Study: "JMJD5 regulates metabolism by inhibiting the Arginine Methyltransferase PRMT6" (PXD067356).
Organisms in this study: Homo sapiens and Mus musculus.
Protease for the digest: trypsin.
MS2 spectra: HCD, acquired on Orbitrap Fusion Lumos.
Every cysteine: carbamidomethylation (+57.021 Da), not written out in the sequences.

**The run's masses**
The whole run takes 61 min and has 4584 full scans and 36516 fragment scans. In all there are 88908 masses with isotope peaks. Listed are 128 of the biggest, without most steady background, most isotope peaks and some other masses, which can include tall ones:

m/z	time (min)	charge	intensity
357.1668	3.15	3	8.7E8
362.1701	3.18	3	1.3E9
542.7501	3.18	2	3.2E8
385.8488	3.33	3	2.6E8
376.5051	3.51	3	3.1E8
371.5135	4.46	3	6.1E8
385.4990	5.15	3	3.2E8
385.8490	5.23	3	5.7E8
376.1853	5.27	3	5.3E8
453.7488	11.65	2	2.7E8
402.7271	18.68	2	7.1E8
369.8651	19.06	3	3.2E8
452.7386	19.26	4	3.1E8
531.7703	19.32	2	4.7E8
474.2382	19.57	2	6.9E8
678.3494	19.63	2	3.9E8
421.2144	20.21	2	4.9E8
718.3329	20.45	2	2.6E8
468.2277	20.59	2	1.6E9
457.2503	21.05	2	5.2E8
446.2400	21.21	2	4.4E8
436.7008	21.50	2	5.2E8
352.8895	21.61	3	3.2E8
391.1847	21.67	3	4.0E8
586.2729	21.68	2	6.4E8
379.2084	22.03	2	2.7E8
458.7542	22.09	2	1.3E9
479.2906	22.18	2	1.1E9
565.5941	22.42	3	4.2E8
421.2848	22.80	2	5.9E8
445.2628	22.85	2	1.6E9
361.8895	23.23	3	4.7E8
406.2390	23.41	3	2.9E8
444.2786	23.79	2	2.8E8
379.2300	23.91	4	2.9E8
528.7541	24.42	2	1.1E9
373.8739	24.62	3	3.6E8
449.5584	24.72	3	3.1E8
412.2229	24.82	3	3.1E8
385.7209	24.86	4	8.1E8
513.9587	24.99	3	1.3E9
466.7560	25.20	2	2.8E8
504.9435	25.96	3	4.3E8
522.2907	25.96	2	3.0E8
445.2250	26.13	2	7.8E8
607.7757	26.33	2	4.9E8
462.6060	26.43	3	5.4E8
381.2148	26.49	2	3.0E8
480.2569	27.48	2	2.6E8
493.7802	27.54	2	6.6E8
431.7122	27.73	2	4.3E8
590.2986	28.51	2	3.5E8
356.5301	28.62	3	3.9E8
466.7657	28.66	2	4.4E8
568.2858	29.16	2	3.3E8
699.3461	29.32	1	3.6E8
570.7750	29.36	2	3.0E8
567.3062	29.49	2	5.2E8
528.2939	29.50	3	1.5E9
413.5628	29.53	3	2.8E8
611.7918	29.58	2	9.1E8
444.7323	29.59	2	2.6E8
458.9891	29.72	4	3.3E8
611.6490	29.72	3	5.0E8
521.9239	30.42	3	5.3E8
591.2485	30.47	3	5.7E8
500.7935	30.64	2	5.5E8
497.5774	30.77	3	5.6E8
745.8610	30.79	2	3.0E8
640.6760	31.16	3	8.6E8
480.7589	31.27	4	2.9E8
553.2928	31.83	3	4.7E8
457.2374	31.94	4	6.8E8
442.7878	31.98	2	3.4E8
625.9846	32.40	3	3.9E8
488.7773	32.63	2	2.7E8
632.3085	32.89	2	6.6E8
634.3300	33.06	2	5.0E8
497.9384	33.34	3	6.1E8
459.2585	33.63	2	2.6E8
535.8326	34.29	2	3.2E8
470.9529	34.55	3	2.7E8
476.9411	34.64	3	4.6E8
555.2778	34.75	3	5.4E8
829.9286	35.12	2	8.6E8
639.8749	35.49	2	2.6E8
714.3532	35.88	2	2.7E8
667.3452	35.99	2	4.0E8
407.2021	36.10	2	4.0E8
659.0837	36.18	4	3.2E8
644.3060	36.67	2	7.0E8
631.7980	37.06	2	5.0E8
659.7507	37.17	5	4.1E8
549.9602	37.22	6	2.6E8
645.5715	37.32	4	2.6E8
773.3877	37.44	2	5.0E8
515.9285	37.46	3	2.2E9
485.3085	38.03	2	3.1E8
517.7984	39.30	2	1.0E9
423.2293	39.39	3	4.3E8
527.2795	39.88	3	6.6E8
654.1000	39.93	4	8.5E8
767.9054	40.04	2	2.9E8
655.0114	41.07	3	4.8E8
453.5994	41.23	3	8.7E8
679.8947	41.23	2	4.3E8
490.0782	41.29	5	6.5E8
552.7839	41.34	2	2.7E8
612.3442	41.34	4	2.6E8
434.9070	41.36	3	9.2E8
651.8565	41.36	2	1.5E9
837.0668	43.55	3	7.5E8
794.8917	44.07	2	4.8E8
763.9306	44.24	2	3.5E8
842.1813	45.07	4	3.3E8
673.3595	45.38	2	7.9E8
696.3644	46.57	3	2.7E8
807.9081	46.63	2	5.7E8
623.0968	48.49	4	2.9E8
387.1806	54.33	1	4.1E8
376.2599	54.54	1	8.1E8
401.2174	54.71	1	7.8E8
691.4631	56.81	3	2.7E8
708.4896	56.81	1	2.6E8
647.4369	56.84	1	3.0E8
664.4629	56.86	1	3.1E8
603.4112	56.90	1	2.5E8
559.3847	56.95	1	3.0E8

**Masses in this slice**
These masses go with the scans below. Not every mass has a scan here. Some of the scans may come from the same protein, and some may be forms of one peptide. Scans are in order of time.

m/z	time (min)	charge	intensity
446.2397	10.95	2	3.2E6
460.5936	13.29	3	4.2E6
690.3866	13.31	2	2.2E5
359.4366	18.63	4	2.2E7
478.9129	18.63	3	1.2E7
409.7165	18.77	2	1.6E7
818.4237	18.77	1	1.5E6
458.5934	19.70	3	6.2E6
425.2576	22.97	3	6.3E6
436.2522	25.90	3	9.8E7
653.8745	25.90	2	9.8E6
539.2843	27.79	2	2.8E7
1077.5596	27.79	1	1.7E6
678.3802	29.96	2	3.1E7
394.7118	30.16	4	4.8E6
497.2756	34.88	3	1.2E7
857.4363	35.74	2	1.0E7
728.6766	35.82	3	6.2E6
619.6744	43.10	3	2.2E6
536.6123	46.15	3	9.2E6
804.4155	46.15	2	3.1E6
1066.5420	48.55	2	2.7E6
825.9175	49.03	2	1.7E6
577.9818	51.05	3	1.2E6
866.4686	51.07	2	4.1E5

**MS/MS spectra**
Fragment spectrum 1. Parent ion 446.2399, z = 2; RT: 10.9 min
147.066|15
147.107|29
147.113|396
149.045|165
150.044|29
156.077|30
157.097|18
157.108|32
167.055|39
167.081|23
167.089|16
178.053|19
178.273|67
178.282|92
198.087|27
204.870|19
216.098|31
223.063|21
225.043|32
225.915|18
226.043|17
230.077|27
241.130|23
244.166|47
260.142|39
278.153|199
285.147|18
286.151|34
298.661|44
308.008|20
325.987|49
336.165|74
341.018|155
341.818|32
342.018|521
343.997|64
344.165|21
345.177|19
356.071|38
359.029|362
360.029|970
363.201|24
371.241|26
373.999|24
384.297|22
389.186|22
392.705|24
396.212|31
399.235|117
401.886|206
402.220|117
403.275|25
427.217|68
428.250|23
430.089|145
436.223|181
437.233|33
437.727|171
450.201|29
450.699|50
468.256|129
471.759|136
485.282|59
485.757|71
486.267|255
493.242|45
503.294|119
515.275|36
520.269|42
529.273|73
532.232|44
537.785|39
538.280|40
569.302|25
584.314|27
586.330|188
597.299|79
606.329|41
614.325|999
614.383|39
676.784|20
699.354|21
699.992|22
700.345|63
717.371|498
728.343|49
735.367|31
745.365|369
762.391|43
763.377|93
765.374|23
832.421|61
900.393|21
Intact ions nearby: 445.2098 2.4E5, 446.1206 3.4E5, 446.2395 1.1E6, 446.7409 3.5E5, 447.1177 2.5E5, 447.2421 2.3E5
Top hit: RELSQMK
How sure: 99%
Annotated peaks:
mz,ion
147.113,y1
260.142,y2-H2O
278.153,y2
286.151,b2
298.661,b5-H2O 2+
371.241,a3
389.186,y3-NH3
399.235,b3
437.233,parent-H2O 2+
437.727,parent-NH3 2+
468.256,b4-H2O
486.267,b4
493.242,y4
586.330,a5
597.299,b5-NH3
606.329,y5
614.325,b5
717.371,a6
728.343,b6-NH3
735.367,y6
745.365,b6

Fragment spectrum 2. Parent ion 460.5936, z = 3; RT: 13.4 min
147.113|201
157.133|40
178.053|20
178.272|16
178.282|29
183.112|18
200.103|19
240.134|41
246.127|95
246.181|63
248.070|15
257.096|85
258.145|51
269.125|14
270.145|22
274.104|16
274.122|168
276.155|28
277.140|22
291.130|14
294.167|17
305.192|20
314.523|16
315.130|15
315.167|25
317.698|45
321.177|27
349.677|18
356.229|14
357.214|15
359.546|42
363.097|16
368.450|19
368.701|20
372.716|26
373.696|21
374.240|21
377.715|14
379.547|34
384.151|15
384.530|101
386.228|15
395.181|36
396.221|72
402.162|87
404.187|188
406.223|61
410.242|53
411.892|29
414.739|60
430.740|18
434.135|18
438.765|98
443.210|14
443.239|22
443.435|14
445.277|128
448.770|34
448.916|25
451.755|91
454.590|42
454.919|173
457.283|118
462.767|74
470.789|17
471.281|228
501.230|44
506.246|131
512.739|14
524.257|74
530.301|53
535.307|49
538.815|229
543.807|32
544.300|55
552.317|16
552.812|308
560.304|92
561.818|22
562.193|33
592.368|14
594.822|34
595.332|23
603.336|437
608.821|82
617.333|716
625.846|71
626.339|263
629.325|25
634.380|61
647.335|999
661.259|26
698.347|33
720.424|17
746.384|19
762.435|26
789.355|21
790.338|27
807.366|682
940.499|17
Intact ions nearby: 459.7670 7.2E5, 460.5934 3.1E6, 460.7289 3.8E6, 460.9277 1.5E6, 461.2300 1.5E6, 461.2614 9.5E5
Top hit: HRLARHGLYEK
How sure: 99%
Annotated peaks:
mz,ion
147.113,y1
258.145,y2-H2O
276.155,y2
277.140,b2-NH3
294.167,b2
317.698,b5 2+
373.696,y6 2+
377.715,b6-NH3 2+
386.228,b6 2+
406.223,b7-NH3 2+
414.739,b7 2+
454.590,parent-H2O 3+
454.919,parent-NH3 3+
462.767,b8-NH3 2+
471.281,b8 2+
543.807,y9 2+
544.300,b9-NH3 2+
552.812,b9 2+
608.821,b10-NH3 2+
617.333,b10 2+
746.384,y6

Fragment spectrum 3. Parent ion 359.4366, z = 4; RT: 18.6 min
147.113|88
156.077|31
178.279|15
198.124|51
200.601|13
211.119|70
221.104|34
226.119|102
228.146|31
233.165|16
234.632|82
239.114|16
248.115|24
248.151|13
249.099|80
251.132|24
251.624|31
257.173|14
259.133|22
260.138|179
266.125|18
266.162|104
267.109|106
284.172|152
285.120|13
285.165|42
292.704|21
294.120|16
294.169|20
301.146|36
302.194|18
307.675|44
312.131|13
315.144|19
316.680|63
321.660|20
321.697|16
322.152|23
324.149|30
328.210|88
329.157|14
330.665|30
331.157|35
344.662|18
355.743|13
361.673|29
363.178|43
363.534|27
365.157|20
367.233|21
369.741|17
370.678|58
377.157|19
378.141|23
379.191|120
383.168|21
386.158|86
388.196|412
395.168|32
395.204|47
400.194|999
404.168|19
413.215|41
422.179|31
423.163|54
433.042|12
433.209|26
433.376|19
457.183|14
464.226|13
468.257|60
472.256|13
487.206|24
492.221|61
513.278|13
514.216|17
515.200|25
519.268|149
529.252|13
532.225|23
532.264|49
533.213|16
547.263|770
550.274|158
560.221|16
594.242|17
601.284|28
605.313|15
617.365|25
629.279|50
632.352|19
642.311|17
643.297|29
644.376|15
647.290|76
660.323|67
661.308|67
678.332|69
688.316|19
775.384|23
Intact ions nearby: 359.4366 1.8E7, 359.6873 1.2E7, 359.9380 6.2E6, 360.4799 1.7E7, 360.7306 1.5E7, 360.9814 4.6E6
Top hit: ARGDFLPQHEHK
How sure: 99%
Annotated peaks:
mz,ion
147.113,y1
198.124,internal PQ-CO
200.601,b4 2+
211.119,b2-NH3
226.119,internal PQ
228.146,b2
239.114,internal HE-CO
249.099,internal HE-H2O
257.173,a3
259.133,y6 3+
266.125,internal QH
266.162,y2-H2O
267.109,internal HE
284.172,y2
285.165,b3
329.157,internal RGD
330.665,y5-H2O 2+
331.157,y5-NH3 2+
363.178,internal PQH
377.157,internal QHE-H2O
379.191,y6-H2O 2+
383.168,b4-NH3
386.158,internal HEH-H2O
388.196,y6 2+
395.168,internal QHE
395.204,y3-H2O
400.194,b4
404.168,internal HEH
413.215,y3
433.209,internal GDFL
492.221,internal PQHE
519.268,a5
529.252,b5-H2O
532.225,internal QHEH
532.264,y4-H2O
547.263,b5
550.274,y4
629.279,internal PQHEH
660.323,y5-H2O
661.308,y5-NH3
678.332,y5
775.384,y6

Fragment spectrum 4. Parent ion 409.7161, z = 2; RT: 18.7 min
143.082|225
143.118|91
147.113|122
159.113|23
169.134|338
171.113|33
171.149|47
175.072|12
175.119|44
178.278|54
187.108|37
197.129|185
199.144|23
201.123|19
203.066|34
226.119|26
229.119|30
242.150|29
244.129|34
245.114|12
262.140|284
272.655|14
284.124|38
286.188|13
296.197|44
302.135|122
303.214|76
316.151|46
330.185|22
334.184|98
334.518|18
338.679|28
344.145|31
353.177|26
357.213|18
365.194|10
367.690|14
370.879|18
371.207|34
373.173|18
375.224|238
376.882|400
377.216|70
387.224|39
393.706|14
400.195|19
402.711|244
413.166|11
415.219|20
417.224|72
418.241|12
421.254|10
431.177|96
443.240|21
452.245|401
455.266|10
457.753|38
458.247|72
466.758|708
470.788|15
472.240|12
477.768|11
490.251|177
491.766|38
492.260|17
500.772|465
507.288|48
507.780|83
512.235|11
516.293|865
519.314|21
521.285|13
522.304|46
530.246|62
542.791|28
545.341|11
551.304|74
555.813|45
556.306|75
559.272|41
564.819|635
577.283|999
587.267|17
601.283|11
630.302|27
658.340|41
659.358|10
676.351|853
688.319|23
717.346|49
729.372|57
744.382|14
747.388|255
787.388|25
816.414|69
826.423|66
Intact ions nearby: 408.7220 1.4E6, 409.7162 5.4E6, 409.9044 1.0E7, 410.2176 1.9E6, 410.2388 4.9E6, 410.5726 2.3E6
Top hit: AAVSDLDK
How sure: 99%
Annotated peaks:
mz,ion
143.082,b2
147.113,y1
242.150,b3
244.129,y2-H2O
245.114,y2-NH3
262.140,y2
284.124,internal VSD-H2O
302.135,internal VSD
316.151,internal SDL
338.679,y6 2+
344.145,internal DLD
357.213,y3-H2O
365.194,y7-H2O 2+
373.173,internal AVSD
375.224,y3
415.219,internal VSDL
431.177,internal SDLD
472.240,y4-H2O
490.251,y4
559.272,y5-H2O
577.283,y5
658.340,y6-H2O
676.351,y6
729.372,y7-H2O
747.388,y7

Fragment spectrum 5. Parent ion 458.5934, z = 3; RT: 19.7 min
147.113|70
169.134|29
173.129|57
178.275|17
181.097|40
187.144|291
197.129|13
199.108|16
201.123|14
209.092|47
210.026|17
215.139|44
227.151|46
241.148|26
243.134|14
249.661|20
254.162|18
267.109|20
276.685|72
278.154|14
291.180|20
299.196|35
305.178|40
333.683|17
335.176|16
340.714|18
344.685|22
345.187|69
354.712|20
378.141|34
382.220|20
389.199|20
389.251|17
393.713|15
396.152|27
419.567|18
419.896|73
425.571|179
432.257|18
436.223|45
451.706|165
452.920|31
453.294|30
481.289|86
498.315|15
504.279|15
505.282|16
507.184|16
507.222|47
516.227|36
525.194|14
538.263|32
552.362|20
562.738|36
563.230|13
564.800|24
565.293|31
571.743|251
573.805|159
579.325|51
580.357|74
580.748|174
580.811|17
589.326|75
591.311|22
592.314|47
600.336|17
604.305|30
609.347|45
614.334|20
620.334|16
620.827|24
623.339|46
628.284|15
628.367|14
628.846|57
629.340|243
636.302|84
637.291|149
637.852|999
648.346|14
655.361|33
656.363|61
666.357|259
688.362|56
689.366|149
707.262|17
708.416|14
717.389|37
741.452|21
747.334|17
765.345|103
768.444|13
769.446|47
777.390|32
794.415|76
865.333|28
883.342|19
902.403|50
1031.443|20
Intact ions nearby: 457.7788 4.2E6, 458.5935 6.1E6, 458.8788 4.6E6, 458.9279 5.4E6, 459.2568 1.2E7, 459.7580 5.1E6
Top hit: VPRQVQSFREK
How sure: 99%
Annotated peaks:
mz,ion
147.113,y1
169.134,a2
197.129,b2
241.148,b4 2+
333.683,y5 2+
354.712,b6 2+
382.220,internal PRQ
389.199,y6-NH3 2+
425.571,y10 3+
432.257,y3
452.920,parent-NH3 3+
453.294,a4
481.289,b4
552.362,a5
579.325,y4
580.357,b5
580.811,y9-NH3 2+
589.326,y9 2+
609.347,internal PRQVQ
614.334,b10 2+
628.846,y10-H2O 2+
629.340,y10-NH3 2+
637.852,y10 2+
648.346,y5-H2O
666.357,y5
708.416,b6
777.390,y6-NH3
794.415,y6
Another precursor seems to contribute: TLEEHEAETGMK [z=3] - b2 215.139, y2 278.154, y3 335.176, y4 436.223, y6 636.302, y7 765.345, y8 902.403, y9 1031.443

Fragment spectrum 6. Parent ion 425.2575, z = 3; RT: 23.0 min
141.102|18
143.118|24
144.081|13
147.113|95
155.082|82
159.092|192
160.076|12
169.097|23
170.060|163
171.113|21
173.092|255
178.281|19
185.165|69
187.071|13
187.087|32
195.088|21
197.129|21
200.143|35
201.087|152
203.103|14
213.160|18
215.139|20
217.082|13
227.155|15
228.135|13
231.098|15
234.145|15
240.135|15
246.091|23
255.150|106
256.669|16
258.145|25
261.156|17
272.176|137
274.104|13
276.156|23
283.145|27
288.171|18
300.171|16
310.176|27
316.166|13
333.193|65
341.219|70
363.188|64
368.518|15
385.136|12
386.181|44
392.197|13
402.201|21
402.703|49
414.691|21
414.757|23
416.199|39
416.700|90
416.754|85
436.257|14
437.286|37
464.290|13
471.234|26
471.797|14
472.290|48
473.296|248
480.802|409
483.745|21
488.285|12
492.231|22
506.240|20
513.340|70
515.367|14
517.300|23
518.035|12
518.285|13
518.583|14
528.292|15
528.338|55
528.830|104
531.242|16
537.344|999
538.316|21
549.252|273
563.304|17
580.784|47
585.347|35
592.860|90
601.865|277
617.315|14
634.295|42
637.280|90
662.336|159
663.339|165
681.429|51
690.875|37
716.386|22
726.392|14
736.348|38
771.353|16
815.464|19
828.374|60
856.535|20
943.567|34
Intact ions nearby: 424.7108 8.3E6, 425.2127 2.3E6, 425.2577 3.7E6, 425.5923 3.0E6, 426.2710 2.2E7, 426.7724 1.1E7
Top hit: AEISTTRLRVK
How sure: 99%
Annotated peaks:
mz,ion
147.113,y1
173.092,a2
201.087,b2
203.103,internal TT
437.286,y7 2+
471.797,y8-H2O 2+
472.290,y8-NH3 2+
480.802,y8 2+
515.367,y4
528.338,y9-H2O 2+
528.830,y9-NH3 2+
537.344,y9 2+
592.860,y10-H2O 2+
601.865,y10 2+
856.535,y7-NH3
943.567,y8-NH3
Another precursor seems to contribute: WLGESEK [z=2] - y2 276.156, b2 300.171, y3 363.188, y4 492.231, y5 549.252, y6 662.336

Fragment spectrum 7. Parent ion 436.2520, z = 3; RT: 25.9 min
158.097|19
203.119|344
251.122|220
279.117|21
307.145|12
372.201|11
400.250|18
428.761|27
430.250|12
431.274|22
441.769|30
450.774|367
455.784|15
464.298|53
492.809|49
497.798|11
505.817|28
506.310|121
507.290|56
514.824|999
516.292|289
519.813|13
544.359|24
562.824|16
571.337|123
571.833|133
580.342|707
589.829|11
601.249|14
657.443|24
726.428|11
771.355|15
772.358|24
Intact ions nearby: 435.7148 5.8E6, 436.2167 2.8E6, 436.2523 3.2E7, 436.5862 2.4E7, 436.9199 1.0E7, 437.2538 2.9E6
Top hit: FMTNRLLQRK
How sure: 99%
Annotated peaks:
mz,ion
251.122,a2
279.117,b2
372.201,internal TNR
430.250,parent-H2O 3+
431.274,y3
455.784,y7-NH3 2+
464.298,y7 2+
505.817,y8-H2O 2+
506.310,y8-NH3 2+
514.824,y8 2+
544.359,y4
571.337,y9-H2O 2+
571.833,y9-NH3 2+
580.342,y9 2+
657.443,y5

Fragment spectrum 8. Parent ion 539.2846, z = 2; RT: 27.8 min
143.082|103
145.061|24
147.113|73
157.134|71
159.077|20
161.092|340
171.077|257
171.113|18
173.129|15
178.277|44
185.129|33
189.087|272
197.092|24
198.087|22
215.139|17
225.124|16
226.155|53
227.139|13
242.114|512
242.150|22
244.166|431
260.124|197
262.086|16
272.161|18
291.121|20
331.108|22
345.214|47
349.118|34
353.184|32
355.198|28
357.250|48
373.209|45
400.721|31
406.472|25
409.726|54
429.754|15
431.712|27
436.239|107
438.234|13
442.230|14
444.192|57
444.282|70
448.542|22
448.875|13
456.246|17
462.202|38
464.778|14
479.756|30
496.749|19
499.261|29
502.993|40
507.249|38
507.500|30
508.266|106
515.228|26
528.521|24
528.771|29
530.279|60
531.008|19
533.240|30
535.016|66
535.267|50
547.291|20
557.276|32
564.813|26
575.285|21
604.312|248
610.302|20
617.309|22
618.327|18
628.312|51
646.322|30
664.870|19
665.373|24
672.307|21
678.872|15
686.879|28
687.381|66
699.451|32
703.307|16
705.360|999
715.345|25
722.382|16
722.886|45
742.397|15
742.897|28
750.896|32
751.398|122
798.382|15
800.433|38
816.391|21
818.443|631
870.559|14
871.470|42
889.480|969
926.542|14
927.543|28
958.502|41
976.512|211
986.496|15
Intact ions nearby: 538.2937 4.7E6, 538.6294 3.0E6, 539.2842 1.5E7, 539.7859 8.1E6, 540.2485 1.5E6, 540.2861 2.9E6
Top hit: TSALTCSLPK
How sure: 99%
Annotated peaks:
mz,ion
147.113,y1
157.134,internal AL-CO
159.077,internal SA
161.092,a2
171.077,b2-H2O
185.129,internal AL
189.087,b2
215.139,internal LT
226.155,y2-H2O
227.139,y2-NH3
242.114,b3-H2O
244.166,y2
260.124,b3
262.086,internal TC
272.161,internal SAL
331.108,internal TCS-H2O
345.214,a4
349.118,internal TCS
353.184,y6 2+
355.198,b4-H2O
357.250,y3
373.209,b4
400.721,y7-H2O 2+
409.726,y7 2+
436.239,y8-H2O 2+
444.282,y4
456.246,b5-H2O
462.202,internal LTCS
479.756,y9-H2O 2+
530.279,parent-H2O 2+
604.312,y5
703.307,b7-H2O
705.360,y6
800.433,y7-H2O
816.391,b8-H2O
818.443,y7
871.470,y8-H2O
889.480,y8
958.502,y9-H2O
976.512,y9

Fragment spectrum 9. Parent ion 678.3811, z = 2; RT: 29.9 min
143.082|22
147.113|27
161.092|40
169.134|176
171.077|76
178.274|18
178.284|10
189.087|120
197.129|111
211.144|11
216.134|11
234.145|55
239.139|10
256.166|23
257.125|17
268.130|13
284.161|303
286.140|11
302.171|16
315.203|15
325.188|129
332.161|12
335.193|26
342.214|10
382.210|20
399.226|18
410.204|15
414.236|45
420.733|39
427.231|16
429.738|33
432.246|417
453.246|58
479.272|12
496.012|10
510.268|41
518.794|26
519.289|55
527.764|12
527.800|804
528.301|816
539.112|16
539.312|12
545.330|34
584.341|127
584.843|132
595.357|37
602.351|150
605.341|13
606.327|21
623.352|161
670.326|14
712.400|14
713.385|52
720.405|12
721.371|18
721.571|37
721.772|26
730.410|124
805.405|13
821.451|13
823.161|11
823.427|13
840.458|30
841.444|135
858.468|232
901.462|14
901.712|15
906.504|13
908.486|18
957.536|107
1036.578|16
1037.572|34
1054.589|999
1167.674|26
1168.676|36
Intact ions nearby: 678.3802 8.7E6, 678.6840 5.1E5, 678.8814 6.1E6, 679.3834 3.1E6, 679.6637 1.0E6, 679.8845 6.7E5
Top hit: STIPVQQGLPTSK
How sure: 99%
Annotated peaks:
mz,ion
147.113,y1
161.092,a2
169.134,internal PV-CO
171.077,b2-H2O
189.087,b2
197.129,internal PV
211.144,internal IP
216.134,y2-H2O
234.145,y2
257.125,internal QQ
268.130,internal PTS-H2O
284.161,b3-H2O
286.140,internal PTS
302.171,b3
325.188,internal PVQ
335.193,y3
399.226,b4
414.236,y4-H2O
420.733,y8-H2O 2+
427.231,internal QQGL
429.738,y8 2+
432.246,y4
453.246,internal PVQQ
479.272,y9 2+
510.268,internal PVQQG
518.794,y10-H2O 2+
519.289,y10-NH3 2+
527.800,y10 2+
528.301,y5-NH3
545.330,y5
584.341,y11 2+
584.843,y11 2+ isotope
602.351,y6
623.352,internal PVQQGL
712.400,y7-H2O
713.385,y7-NH3
730.410,y7
840.458,y8-H2O
841.444,y8-NH3
858.468,y8
906.504,b9-H2O
957.536,y9
1036.578,y10-H2O
1037.572,y10-NH3
1054.589,y10
1167.674,y11
1168.676,y11 isotope

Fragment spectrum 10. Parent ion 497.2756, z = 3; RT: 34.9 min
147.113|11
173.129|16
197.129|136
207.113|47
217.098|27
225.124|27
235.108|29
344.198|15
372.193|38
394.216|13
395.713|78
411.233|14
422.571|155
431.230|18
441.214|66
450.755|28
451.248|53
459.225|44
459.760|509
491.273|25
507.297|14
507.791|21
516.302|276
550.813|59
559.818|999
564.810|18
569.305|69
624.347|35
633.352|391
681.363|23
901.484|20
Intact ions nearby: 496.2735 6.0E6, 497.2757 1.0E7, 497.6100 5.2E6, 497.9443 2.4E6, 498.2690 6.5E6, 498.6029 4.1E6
Top hit: (pyro)-QLFSLPSRTRSSK
How sure: 99%
Annotated peaks:
mz,ion
147.113,y1
197.129,a2
207.113,b2-H2O
217.098,internal FS-H2O
225.124,b2
235.108,internal FS
344.198,a3
372.193,b3
411.233,y7 2+
422.571,y11 3+
431.230,a4
441.214,b4-H2O
450.755,y8-H2O 2+
451.248,y8-NH3 2+
459.225,b4
459.760,y8 2+
491.273,parent-H2O 3+
507.297,y9-H2O 2+
507.791,y9-NH3 2+
516.302,y9 2+
550.813,y10-H2O 2+
559.818,y10 2+
624.347,y11-H2O 2+
633.352,y11 2+
901.484,y8-NH3

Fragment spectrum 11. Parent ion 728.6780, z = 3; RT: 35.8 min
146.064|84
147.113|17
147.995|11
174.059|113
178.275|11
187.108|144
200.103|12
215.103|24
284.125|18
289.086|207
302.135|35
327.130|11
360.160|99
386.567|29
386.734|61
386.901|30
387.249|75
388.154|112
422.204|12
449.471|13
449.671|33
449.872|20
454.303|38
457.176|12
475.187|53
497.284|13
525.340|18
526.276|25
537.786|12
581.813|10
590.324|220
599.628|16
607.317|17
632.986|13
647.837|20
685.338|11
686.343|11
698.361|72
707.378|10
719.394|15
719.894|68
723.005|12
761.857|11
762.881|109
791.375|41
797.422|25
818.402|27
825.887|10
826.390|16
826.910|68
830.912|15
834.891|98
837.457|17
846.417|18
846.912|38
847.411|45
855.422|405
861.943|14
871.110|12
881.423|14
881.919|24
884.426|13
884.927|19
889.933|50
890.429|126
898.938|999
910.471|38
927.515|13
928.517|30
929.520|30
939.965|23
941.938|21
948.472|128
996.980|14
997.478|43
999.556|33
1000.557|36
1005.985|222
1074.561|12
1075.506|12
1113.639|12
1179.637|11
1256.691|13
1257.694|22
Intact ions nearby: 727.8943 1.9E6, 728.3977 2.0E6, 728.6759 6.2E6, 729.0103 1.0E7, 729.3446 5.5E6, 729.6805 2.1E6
Top hit: (ac)-MDVSGQETDWRSTAFRQK
How sure: 99%
Annotated peaks:
mz,ion
146.064,a1
147.113,y1
174.059,b1
187.108,internal VS
215.103,internal DV
284.125,internal DVS-H2O
289.086,b2
302.135,internal DVS
360.160,a3
388.154,b3
457.176,b4-H2O
475.187,b4
497.284,y8 2+
581.813,y9-NH3 2+
590.324,y9 2+
599.628,y15 3+
647.837,y10 2+
698.361,y11 2+
723.005,parent-NH3 3+
762.881,y12 2+
818.402,y13-NH3 2+
826.910,y13 2+
837.457,y7
846.417,y14-H2O 2+
846.912,y14-NH3 2+
847.411,y14-NH3 2+ isotope
855.422,y14 2+
889.933,y15-H2O 2+
890.429,y15-NH3 2+
898.938,y15 2+
939.965,y16-NH3 2+
948.472,y16 2+
996.980,y17-H2O 2+
997.478,y17-NH3 2+
1005.985,y17 2+
1179.637,y9

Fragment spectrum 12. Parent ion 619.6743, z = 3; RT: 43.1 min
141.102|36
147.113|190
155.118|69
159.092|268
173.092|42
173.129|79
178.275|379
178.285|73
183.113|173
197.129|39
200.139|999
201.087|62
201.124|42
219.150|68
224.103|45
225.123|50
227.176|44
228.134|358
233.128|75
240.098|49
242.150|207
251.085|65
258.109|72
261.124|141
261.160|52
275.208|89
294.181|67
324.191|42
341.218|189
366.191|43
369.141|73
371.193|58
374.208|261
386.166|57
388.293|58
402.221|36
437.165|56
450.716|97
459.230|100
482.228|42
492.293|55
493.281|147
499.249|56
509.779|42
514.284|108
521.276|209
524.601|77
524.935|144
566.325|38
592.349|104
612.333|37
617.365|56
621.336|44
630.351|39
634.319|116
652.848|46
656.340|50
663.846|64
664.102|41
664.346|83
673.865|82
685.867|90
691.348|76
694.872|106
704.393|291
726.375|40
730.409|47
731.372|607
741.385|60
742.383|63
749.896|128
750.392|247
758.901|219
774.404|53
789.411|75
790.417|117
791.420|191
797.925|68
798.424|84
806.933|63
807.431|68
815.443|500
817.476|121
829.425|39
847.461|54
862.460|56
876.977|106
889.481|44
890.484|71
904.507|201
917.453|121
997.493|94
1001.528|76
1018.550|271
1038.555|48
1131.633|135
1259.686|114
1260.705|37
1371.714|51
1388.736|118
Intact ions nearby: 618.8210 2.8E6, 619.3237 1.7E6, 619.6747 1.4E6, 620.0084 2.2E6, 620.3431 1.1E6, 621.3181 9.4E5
Top hit: NLLQEQLNSLSNDIKK
How sure: 99%
Annotated peaks:
mz,ion
147.113,y1
173.129,internal SL-CO
183.113,internal SL-H2O
200.139,a2
201.124,internal SL
227.176,internal LL
228.134,b2
240.098,internal QE-H2O
242.150,internal LQ
258.109,internal QE
275.208,y2
324.191,b3-NH3
341.218,b3
371.193,internal LQE
386.166,internal QEQ
388.293,y3
499.249,internal LQEQ
509.779,y9 2+
566.325,y10 2+
617.365,y5
630.351,y11 2+
685.867,y12-H2O 2+
694.872,y12 2+
704.393,y6
726.375,b6
749.896,y13-H2O 2+
750.392,y13-NH3 2+
758.901,y13 2+
806.933,y14-NH3 2+
807.431,y14-NH3 2+ isotope
815.443,y14 2+
817.476,y7
904.507,y8
1001.528,y9-NH3
1018.550,y9
1131.633,y10
1259.686,y11
1371.714,y12-NH3
1388.736,y12

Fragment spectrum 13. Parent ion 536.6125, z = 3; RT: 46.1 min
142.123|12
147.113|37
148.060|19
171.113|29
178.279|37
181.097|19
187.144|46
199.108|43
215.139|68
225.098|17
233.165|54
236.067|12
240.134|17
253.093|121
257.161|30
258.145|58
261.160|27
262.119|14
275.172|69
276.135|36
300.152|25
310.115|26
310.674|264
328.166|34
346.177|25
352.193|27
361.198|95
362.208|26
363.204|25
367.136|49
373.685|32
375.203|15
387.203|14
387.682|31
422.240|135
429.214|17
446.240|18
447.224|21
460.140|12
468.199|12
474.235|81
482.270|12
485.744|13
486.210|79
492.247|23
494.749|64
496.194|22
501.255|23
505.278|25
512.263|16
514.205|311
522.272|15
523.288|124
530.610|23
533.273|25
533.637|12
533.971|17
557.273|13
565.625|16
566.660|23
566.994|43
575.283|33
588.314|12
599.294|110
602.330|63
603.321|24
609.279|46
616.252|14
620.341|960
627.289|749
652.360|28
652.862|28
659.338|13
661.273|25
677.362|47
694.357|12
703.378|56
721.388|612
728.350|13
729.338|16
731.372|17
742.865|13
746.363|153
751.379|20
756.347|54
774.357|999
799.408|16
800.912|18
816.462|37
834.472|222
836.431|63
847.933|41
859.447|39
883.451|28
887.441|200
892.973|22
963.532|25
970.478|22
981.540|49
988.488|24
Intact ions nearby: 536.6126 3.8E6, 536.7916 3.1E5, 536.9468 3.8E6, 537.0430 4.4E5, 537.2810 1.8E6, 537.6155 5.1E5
Top hit: DHGGFLFITPTFQK
How sure: 99%
Annotated peaks:
mz,ion
147.113,y1
171.113,internal TP-CO
181.097,internal TP-H2O
187.144,internal IT-CO
199.108,internal TP
215.139,internal IT
225.098,a2
233.165,internal FL-CO
253.093,b2
257.161,y2-H2O
258.145,y2-NH3
261.160,internal FL
262.119,internal GGF
275.172,y2
276.135,internal FQ
310.115,b3
310.674,y5 2+
328.166,internal PTF-H2O
346.177,internal PTF
352.193,y6-H2O 2+
361.198,y6 2+
362.208,internal FIT
367.136,b4
375.203,internal GGFL
387.682,b7 2+
422.240,y3
447.224,internal TPTF
474.235,internal PTFQ
482.270,y8-H2O 2+
485.744,b9-H2O 2+
486.210,a5
494.749,b9 2+
496.194,b5-H2O
505.278,y4-H2O
514.205,b5
523.288,y4
530.610,parent-H2O 3+
599.294,a6
602.330,y5-H2O
609.279,b6-H2O
620.341,y5
627.289,b6
703.378,y6-H2O
721.388,y6
746.363,a7
756.347,b7-H2O
774.357,b7
816.462,y7-H2O
834.472,y7
859.447,a8
887.441,b8
963.532,y8-H2O
970.478,b9-H2O
981.540,y8
988.488,b9

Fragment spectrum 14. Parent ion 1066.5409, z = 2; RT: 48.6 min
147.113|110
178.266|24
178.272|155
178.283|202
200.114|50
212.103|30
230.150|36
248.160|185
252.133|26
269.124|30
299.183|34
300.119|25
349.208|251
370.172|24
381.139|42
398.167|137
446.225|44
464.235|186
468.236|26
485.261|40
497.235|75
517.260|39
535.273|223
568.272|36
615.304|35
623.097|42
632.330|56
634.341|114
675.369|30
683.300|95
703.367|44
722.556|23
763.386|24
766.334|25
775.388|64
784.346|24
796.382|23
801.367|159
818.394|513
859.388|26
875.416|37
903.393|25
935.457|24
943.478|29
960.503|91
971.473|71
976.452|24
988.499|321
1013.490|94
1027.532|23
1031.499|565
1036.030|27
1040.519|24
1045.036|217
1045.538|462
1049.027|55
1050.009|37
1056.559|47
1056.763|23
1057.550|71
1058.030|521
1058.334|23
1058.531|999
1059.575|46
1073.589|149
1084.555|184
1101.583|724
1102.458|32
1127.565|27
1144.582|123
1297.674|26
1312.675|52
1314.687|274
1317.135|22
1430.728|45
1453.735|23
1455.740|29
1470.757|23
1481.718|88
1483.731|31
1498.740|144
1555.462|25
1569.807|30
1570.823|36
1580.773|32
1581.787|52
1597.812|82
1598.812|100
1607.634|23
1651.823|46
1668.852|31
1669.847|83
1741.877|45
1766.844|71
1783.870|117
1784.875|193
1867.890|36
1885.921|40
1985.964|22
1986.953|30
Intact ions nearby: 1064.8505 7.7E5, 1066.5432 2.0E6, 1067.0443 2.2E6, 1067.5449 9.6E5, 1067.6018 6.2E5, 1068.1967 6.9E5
Top hit: (carb)-RVWFADGILPNGEVADTTK
How sure: 75%
Could also be: other [25%]
Annotated peaks:
mz,ion
147.113,y1
200.114,b1
212.103,internal PN
230.150,y2-H2O
248.160,y2
269.124,internal PNG
299.183,b2
349.208,y3
398.167,internal PNGE
446.225,y4-H2O
464.235,y4
468.236,b3-NH3
485.261,b3
497.235,internal PNGEV
517.260,y5-H2O
535.273,y5
568.272,internal PNGEVA
615.304,b4-NH3
632.330,b4
634.341,y6
675.369,a5
703.367,b5
763.386,y7
801.367,b6-NH3
818.394,b6
875.416,b7
960.503,a8
971.473,b8-NH3
988.499,b8
1013.490,y10-H2O
1031.499,y10
1058.030,parent-NH3 2+
1058.531,parent-NH3 2+ isotope
1073.589,a9
1084.555,b9-NH3
1101.583,b9
1127.565,y11-NH3
1144.582,y11
1297.674,y13-NH3
1312.675,b11
1314.687,y13
1470.757,a13
1481.718,b13-NH3
1483.731,y15-NH3
1498.740,b13
1569.807,a14
1570.823,a14 isotope
1580.773,b14-NH3
1581.787,b14-NH3 isotope
1597.812,b14
1598.812,b14 isotope
1651.823,b15-NH3
1668.852,b15
1766.844,b16-NH3
1783.870,b16
1784.875,b16 isotope
1867.890,b17-NH3
1985.964,b18
1986.953,b18 isotope

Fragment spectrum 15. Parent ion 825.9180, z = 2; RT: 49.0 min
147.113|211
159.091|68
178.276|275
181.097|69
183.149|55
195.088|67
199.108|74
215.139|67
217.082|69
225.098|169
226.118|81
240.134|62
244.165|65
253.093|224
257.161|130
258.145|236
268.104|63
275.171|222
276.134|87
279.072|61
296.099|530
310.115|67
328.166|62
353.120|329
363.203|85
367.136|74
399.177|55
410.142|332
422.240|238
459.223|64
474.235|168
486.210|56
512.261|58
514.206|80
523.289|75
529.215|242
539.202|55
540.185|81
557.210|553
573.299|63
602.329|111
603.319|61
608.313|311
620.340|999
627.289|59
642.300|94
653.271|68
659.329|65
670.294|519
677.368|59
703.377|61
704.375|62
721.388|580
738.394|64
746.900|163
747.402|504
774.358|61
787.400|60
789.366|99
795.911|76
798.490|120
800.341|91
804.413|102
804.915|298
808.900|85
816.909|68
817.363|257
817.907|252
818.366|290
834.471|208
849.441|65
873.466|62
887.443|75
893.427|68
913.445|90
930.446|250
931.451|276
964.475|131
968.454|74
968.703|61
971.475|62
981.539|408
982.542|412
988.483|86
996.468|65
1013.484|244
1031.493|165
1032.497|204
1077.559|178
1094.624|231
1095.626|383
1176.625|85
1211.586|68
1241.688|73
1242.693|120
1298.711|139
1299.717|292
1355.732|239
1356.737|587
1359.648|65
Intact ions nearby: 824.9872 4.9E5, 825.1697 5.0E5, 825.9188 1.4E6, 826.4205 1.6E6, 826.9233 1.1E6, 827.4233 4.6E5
Compared with scan 13, this peptide measures about 43.01 Da heavier. The peaks in common include that scan's y1, y2, y3, y4, y5, y6, y7 and y8. Moved by the same mass: that scan's b2 to 296.099, b3 to 353.120, b4 to 410.142, b5 to 557.210, b6 to 670.294.
Top hit: (carb)-DHGGFLFITPTFQK
How sure: 90%
Annotated peaks:
mz,ion
147.113,y1
181.097,internal TP-H2O
195.088,internal HG
199.108,internal TP
215.139,internal IT
257.161,y2-H2O
258.145,y2-NH3
268.104,a2
275.171,y2
276.134,internal FQ
296.099,b2
353.120,b3
399.177,internal HGGF
410.142,b4
422.240,y3
474.235,internal PTFQ
523.289,y4
529.215,a5
539.202,b5-H2O
557.210,b5
602.329,y5-H2O
603.319,y5-NH3
620.340,y5
642.300,a6
670.294,b6
703.377,y6-H2O
721.388,y6
738.394,y13-NH3 2+
746.900,y13 2+
789.366,a7
816.909,parent-H2O 2+
817.363,b7
834.471,y7
930.446,b8
931.451,b8 isotope
981.539,y8
982.542,y8 isotope
1013.484,b9-H2O
1031.493,b9
1032.497,b9 isotope
1094.624,y9
1211.586,b11-H2O
1241.688,y10
1298.711,y11
1355.732,y12

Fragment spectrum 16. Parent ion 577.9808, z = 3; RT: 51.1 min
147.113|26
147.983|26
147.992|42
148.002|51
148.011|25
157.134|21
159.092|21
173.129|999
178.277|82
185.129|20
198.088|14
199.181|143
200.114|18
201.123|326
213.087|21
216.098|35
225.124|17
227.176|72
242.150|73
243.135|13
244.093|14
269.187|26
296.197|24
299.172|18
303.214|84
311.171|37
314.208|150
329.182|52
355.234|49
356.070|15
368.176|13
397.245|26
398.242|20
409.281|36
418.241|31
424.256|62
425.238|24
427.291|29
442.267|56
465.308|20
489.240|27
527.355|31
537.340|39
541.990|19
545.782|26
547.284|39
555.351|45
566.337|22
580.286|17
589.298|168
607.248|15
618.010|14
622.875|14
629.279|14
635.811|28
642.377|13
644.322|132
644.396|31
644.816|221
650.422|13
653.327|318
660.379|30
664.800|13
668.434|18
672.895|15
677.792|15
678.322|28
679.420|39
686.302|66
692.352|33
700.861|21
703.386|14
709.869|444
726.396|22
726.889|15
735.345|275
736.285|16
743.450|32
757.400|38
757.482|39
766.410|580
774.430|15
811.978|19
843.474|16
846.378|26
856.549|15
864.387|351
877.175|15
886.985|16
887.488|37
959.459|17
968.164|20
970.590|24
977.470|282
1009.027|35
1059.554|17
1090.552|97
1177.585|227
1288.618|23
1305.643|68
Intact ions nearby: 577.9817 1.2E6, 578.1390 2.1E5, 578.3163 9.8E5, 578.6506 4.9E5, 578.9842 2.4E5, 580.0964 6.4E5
Top hit: SILLQSLIEGMEDRK
How sure: 99%
Annotated peaks:
mz,ion
147.113,y1
173.129,a2
198.088,internal QS-H2O
199.181,internal IL-CO
201.123,b2
216.098,internal QS
225.124,internal IE-H2O
227.176,internal IL
242.150,internal LQ
243.135,internal IE
296.197,b3-H2O
303.214,y2
311.171,internal LQS-H2O
314.208,b3
329.182,internal LQS
355.234,internal LLQ
368.176,y6 2+
409.281,b4-H2O
418.241,y3
427.291,b4
442.267,internal LLQS
489.240,y8 2+
527.355,a5
537.340,b5-H2O
545.782,y9 2+
547.284,y4
555.351,b5
580.286,y10-H2O 2+
589.298,y10 2+
642.377,b6
644.322,y11-H2O 2+
644.816,y11-NH3 2+
653.327,y11 2+
678.322,y5
700.861,y12-H2O 2+
709.869,y12 2+
735.345,y6
757.400,y13-H2O 2+
766.410,y13 2+
846.378,y7-H2O
864.387,y7
959.459,y8-H2O
977.470,y8
1090.552,y9
1177.585,y10
1288.618,y11-NH3
1305.643,y11

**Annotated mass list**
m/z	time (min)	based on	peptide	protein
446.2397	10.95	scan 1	RELSQMK	WWC2
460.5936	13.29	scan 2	HRLARHGLYEK	RPS24
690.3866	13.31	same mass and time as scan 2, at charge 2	HRLARHGLYEK	RPS24
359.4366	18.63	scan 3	ARGDFLPQHEHK	ZFYVE16
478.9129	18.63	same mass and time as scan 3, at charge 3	ARGDFLPQHEHK	ZFYVE16
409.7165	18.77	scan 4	AAVSDLDK	ZFYVE16
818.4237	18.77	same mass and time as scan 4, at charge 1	AAVSDLDK	ZFYVE16
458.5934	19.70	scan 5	VPRQVQSFREK	WWC2
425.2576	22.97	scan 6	AEISTTRLRVK	WWC2
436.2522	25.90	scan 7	FMTNRLLQRK	RPS24
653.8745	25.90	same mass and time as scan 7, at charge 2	FMTNRLLQRK	RPS24
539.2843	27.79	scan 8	TSALTCSLPK	ZFYVE16
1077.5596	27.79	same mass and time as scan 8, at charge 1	TSALTCSLPK	ZFYVE16
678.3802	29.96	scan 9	STIPVQQGLPTSK	ZFYVE16
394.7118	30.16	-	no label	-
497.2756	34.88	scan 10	(pyro)-QLFSLPSRTRSSK	ZFYVE16
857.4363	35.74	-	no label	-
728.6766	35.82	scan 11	(ac)-MDVSGQETDWRSTAFRQK	MED15
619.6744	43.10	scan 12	NLLQEQLNSLSNDIKK	WDR11
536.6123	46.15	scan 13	DHGGFLFITPTFQK	ZFYVE16
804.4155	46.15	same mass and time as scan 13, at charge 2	DHGGFLFITPTFQK	ZFYVE16
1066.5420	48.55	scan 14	(carb)-RVWFADGILPNGEVADTTK (uncertain)	ZFYVE16, if the peptide is right
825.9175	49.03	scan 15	(carb)-DHGGFLFITPTFQK	ZFYVE16
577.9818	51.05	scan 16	SILLQSLIEGMEDRK	ZFYVE16
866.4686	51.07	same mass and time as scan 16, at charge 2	SILLQSLIEGMEDRK	ZFYVE16

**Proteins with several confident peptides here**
- Scans 1, 5 and 6: 3 peptides of Protein WWC2 (WWC2, Q6AWC2). These scans cover residues 166-176, 180-186 and 1163-1173 of its 1192 residues.
- Scans 2 and 7: 2 peptides of Small ribosomal subunit protein eS24 (RPS24, P62847). These scans cover residues 12-21 and 89-99 of its 133 residues.
- Scans 3, 4, 8, 9, 10, 13, 15 and 16: 7 peptides of Zinc finger FYVE domain-containing protein 16 (ZFYVE16, Q7Z3T8). These scans cover residues 7-14, 299-308, 393-404, 441-455, 615-627, 651-663 and 1148-1161 of its 1539 residues. Scan 14 may belong here too.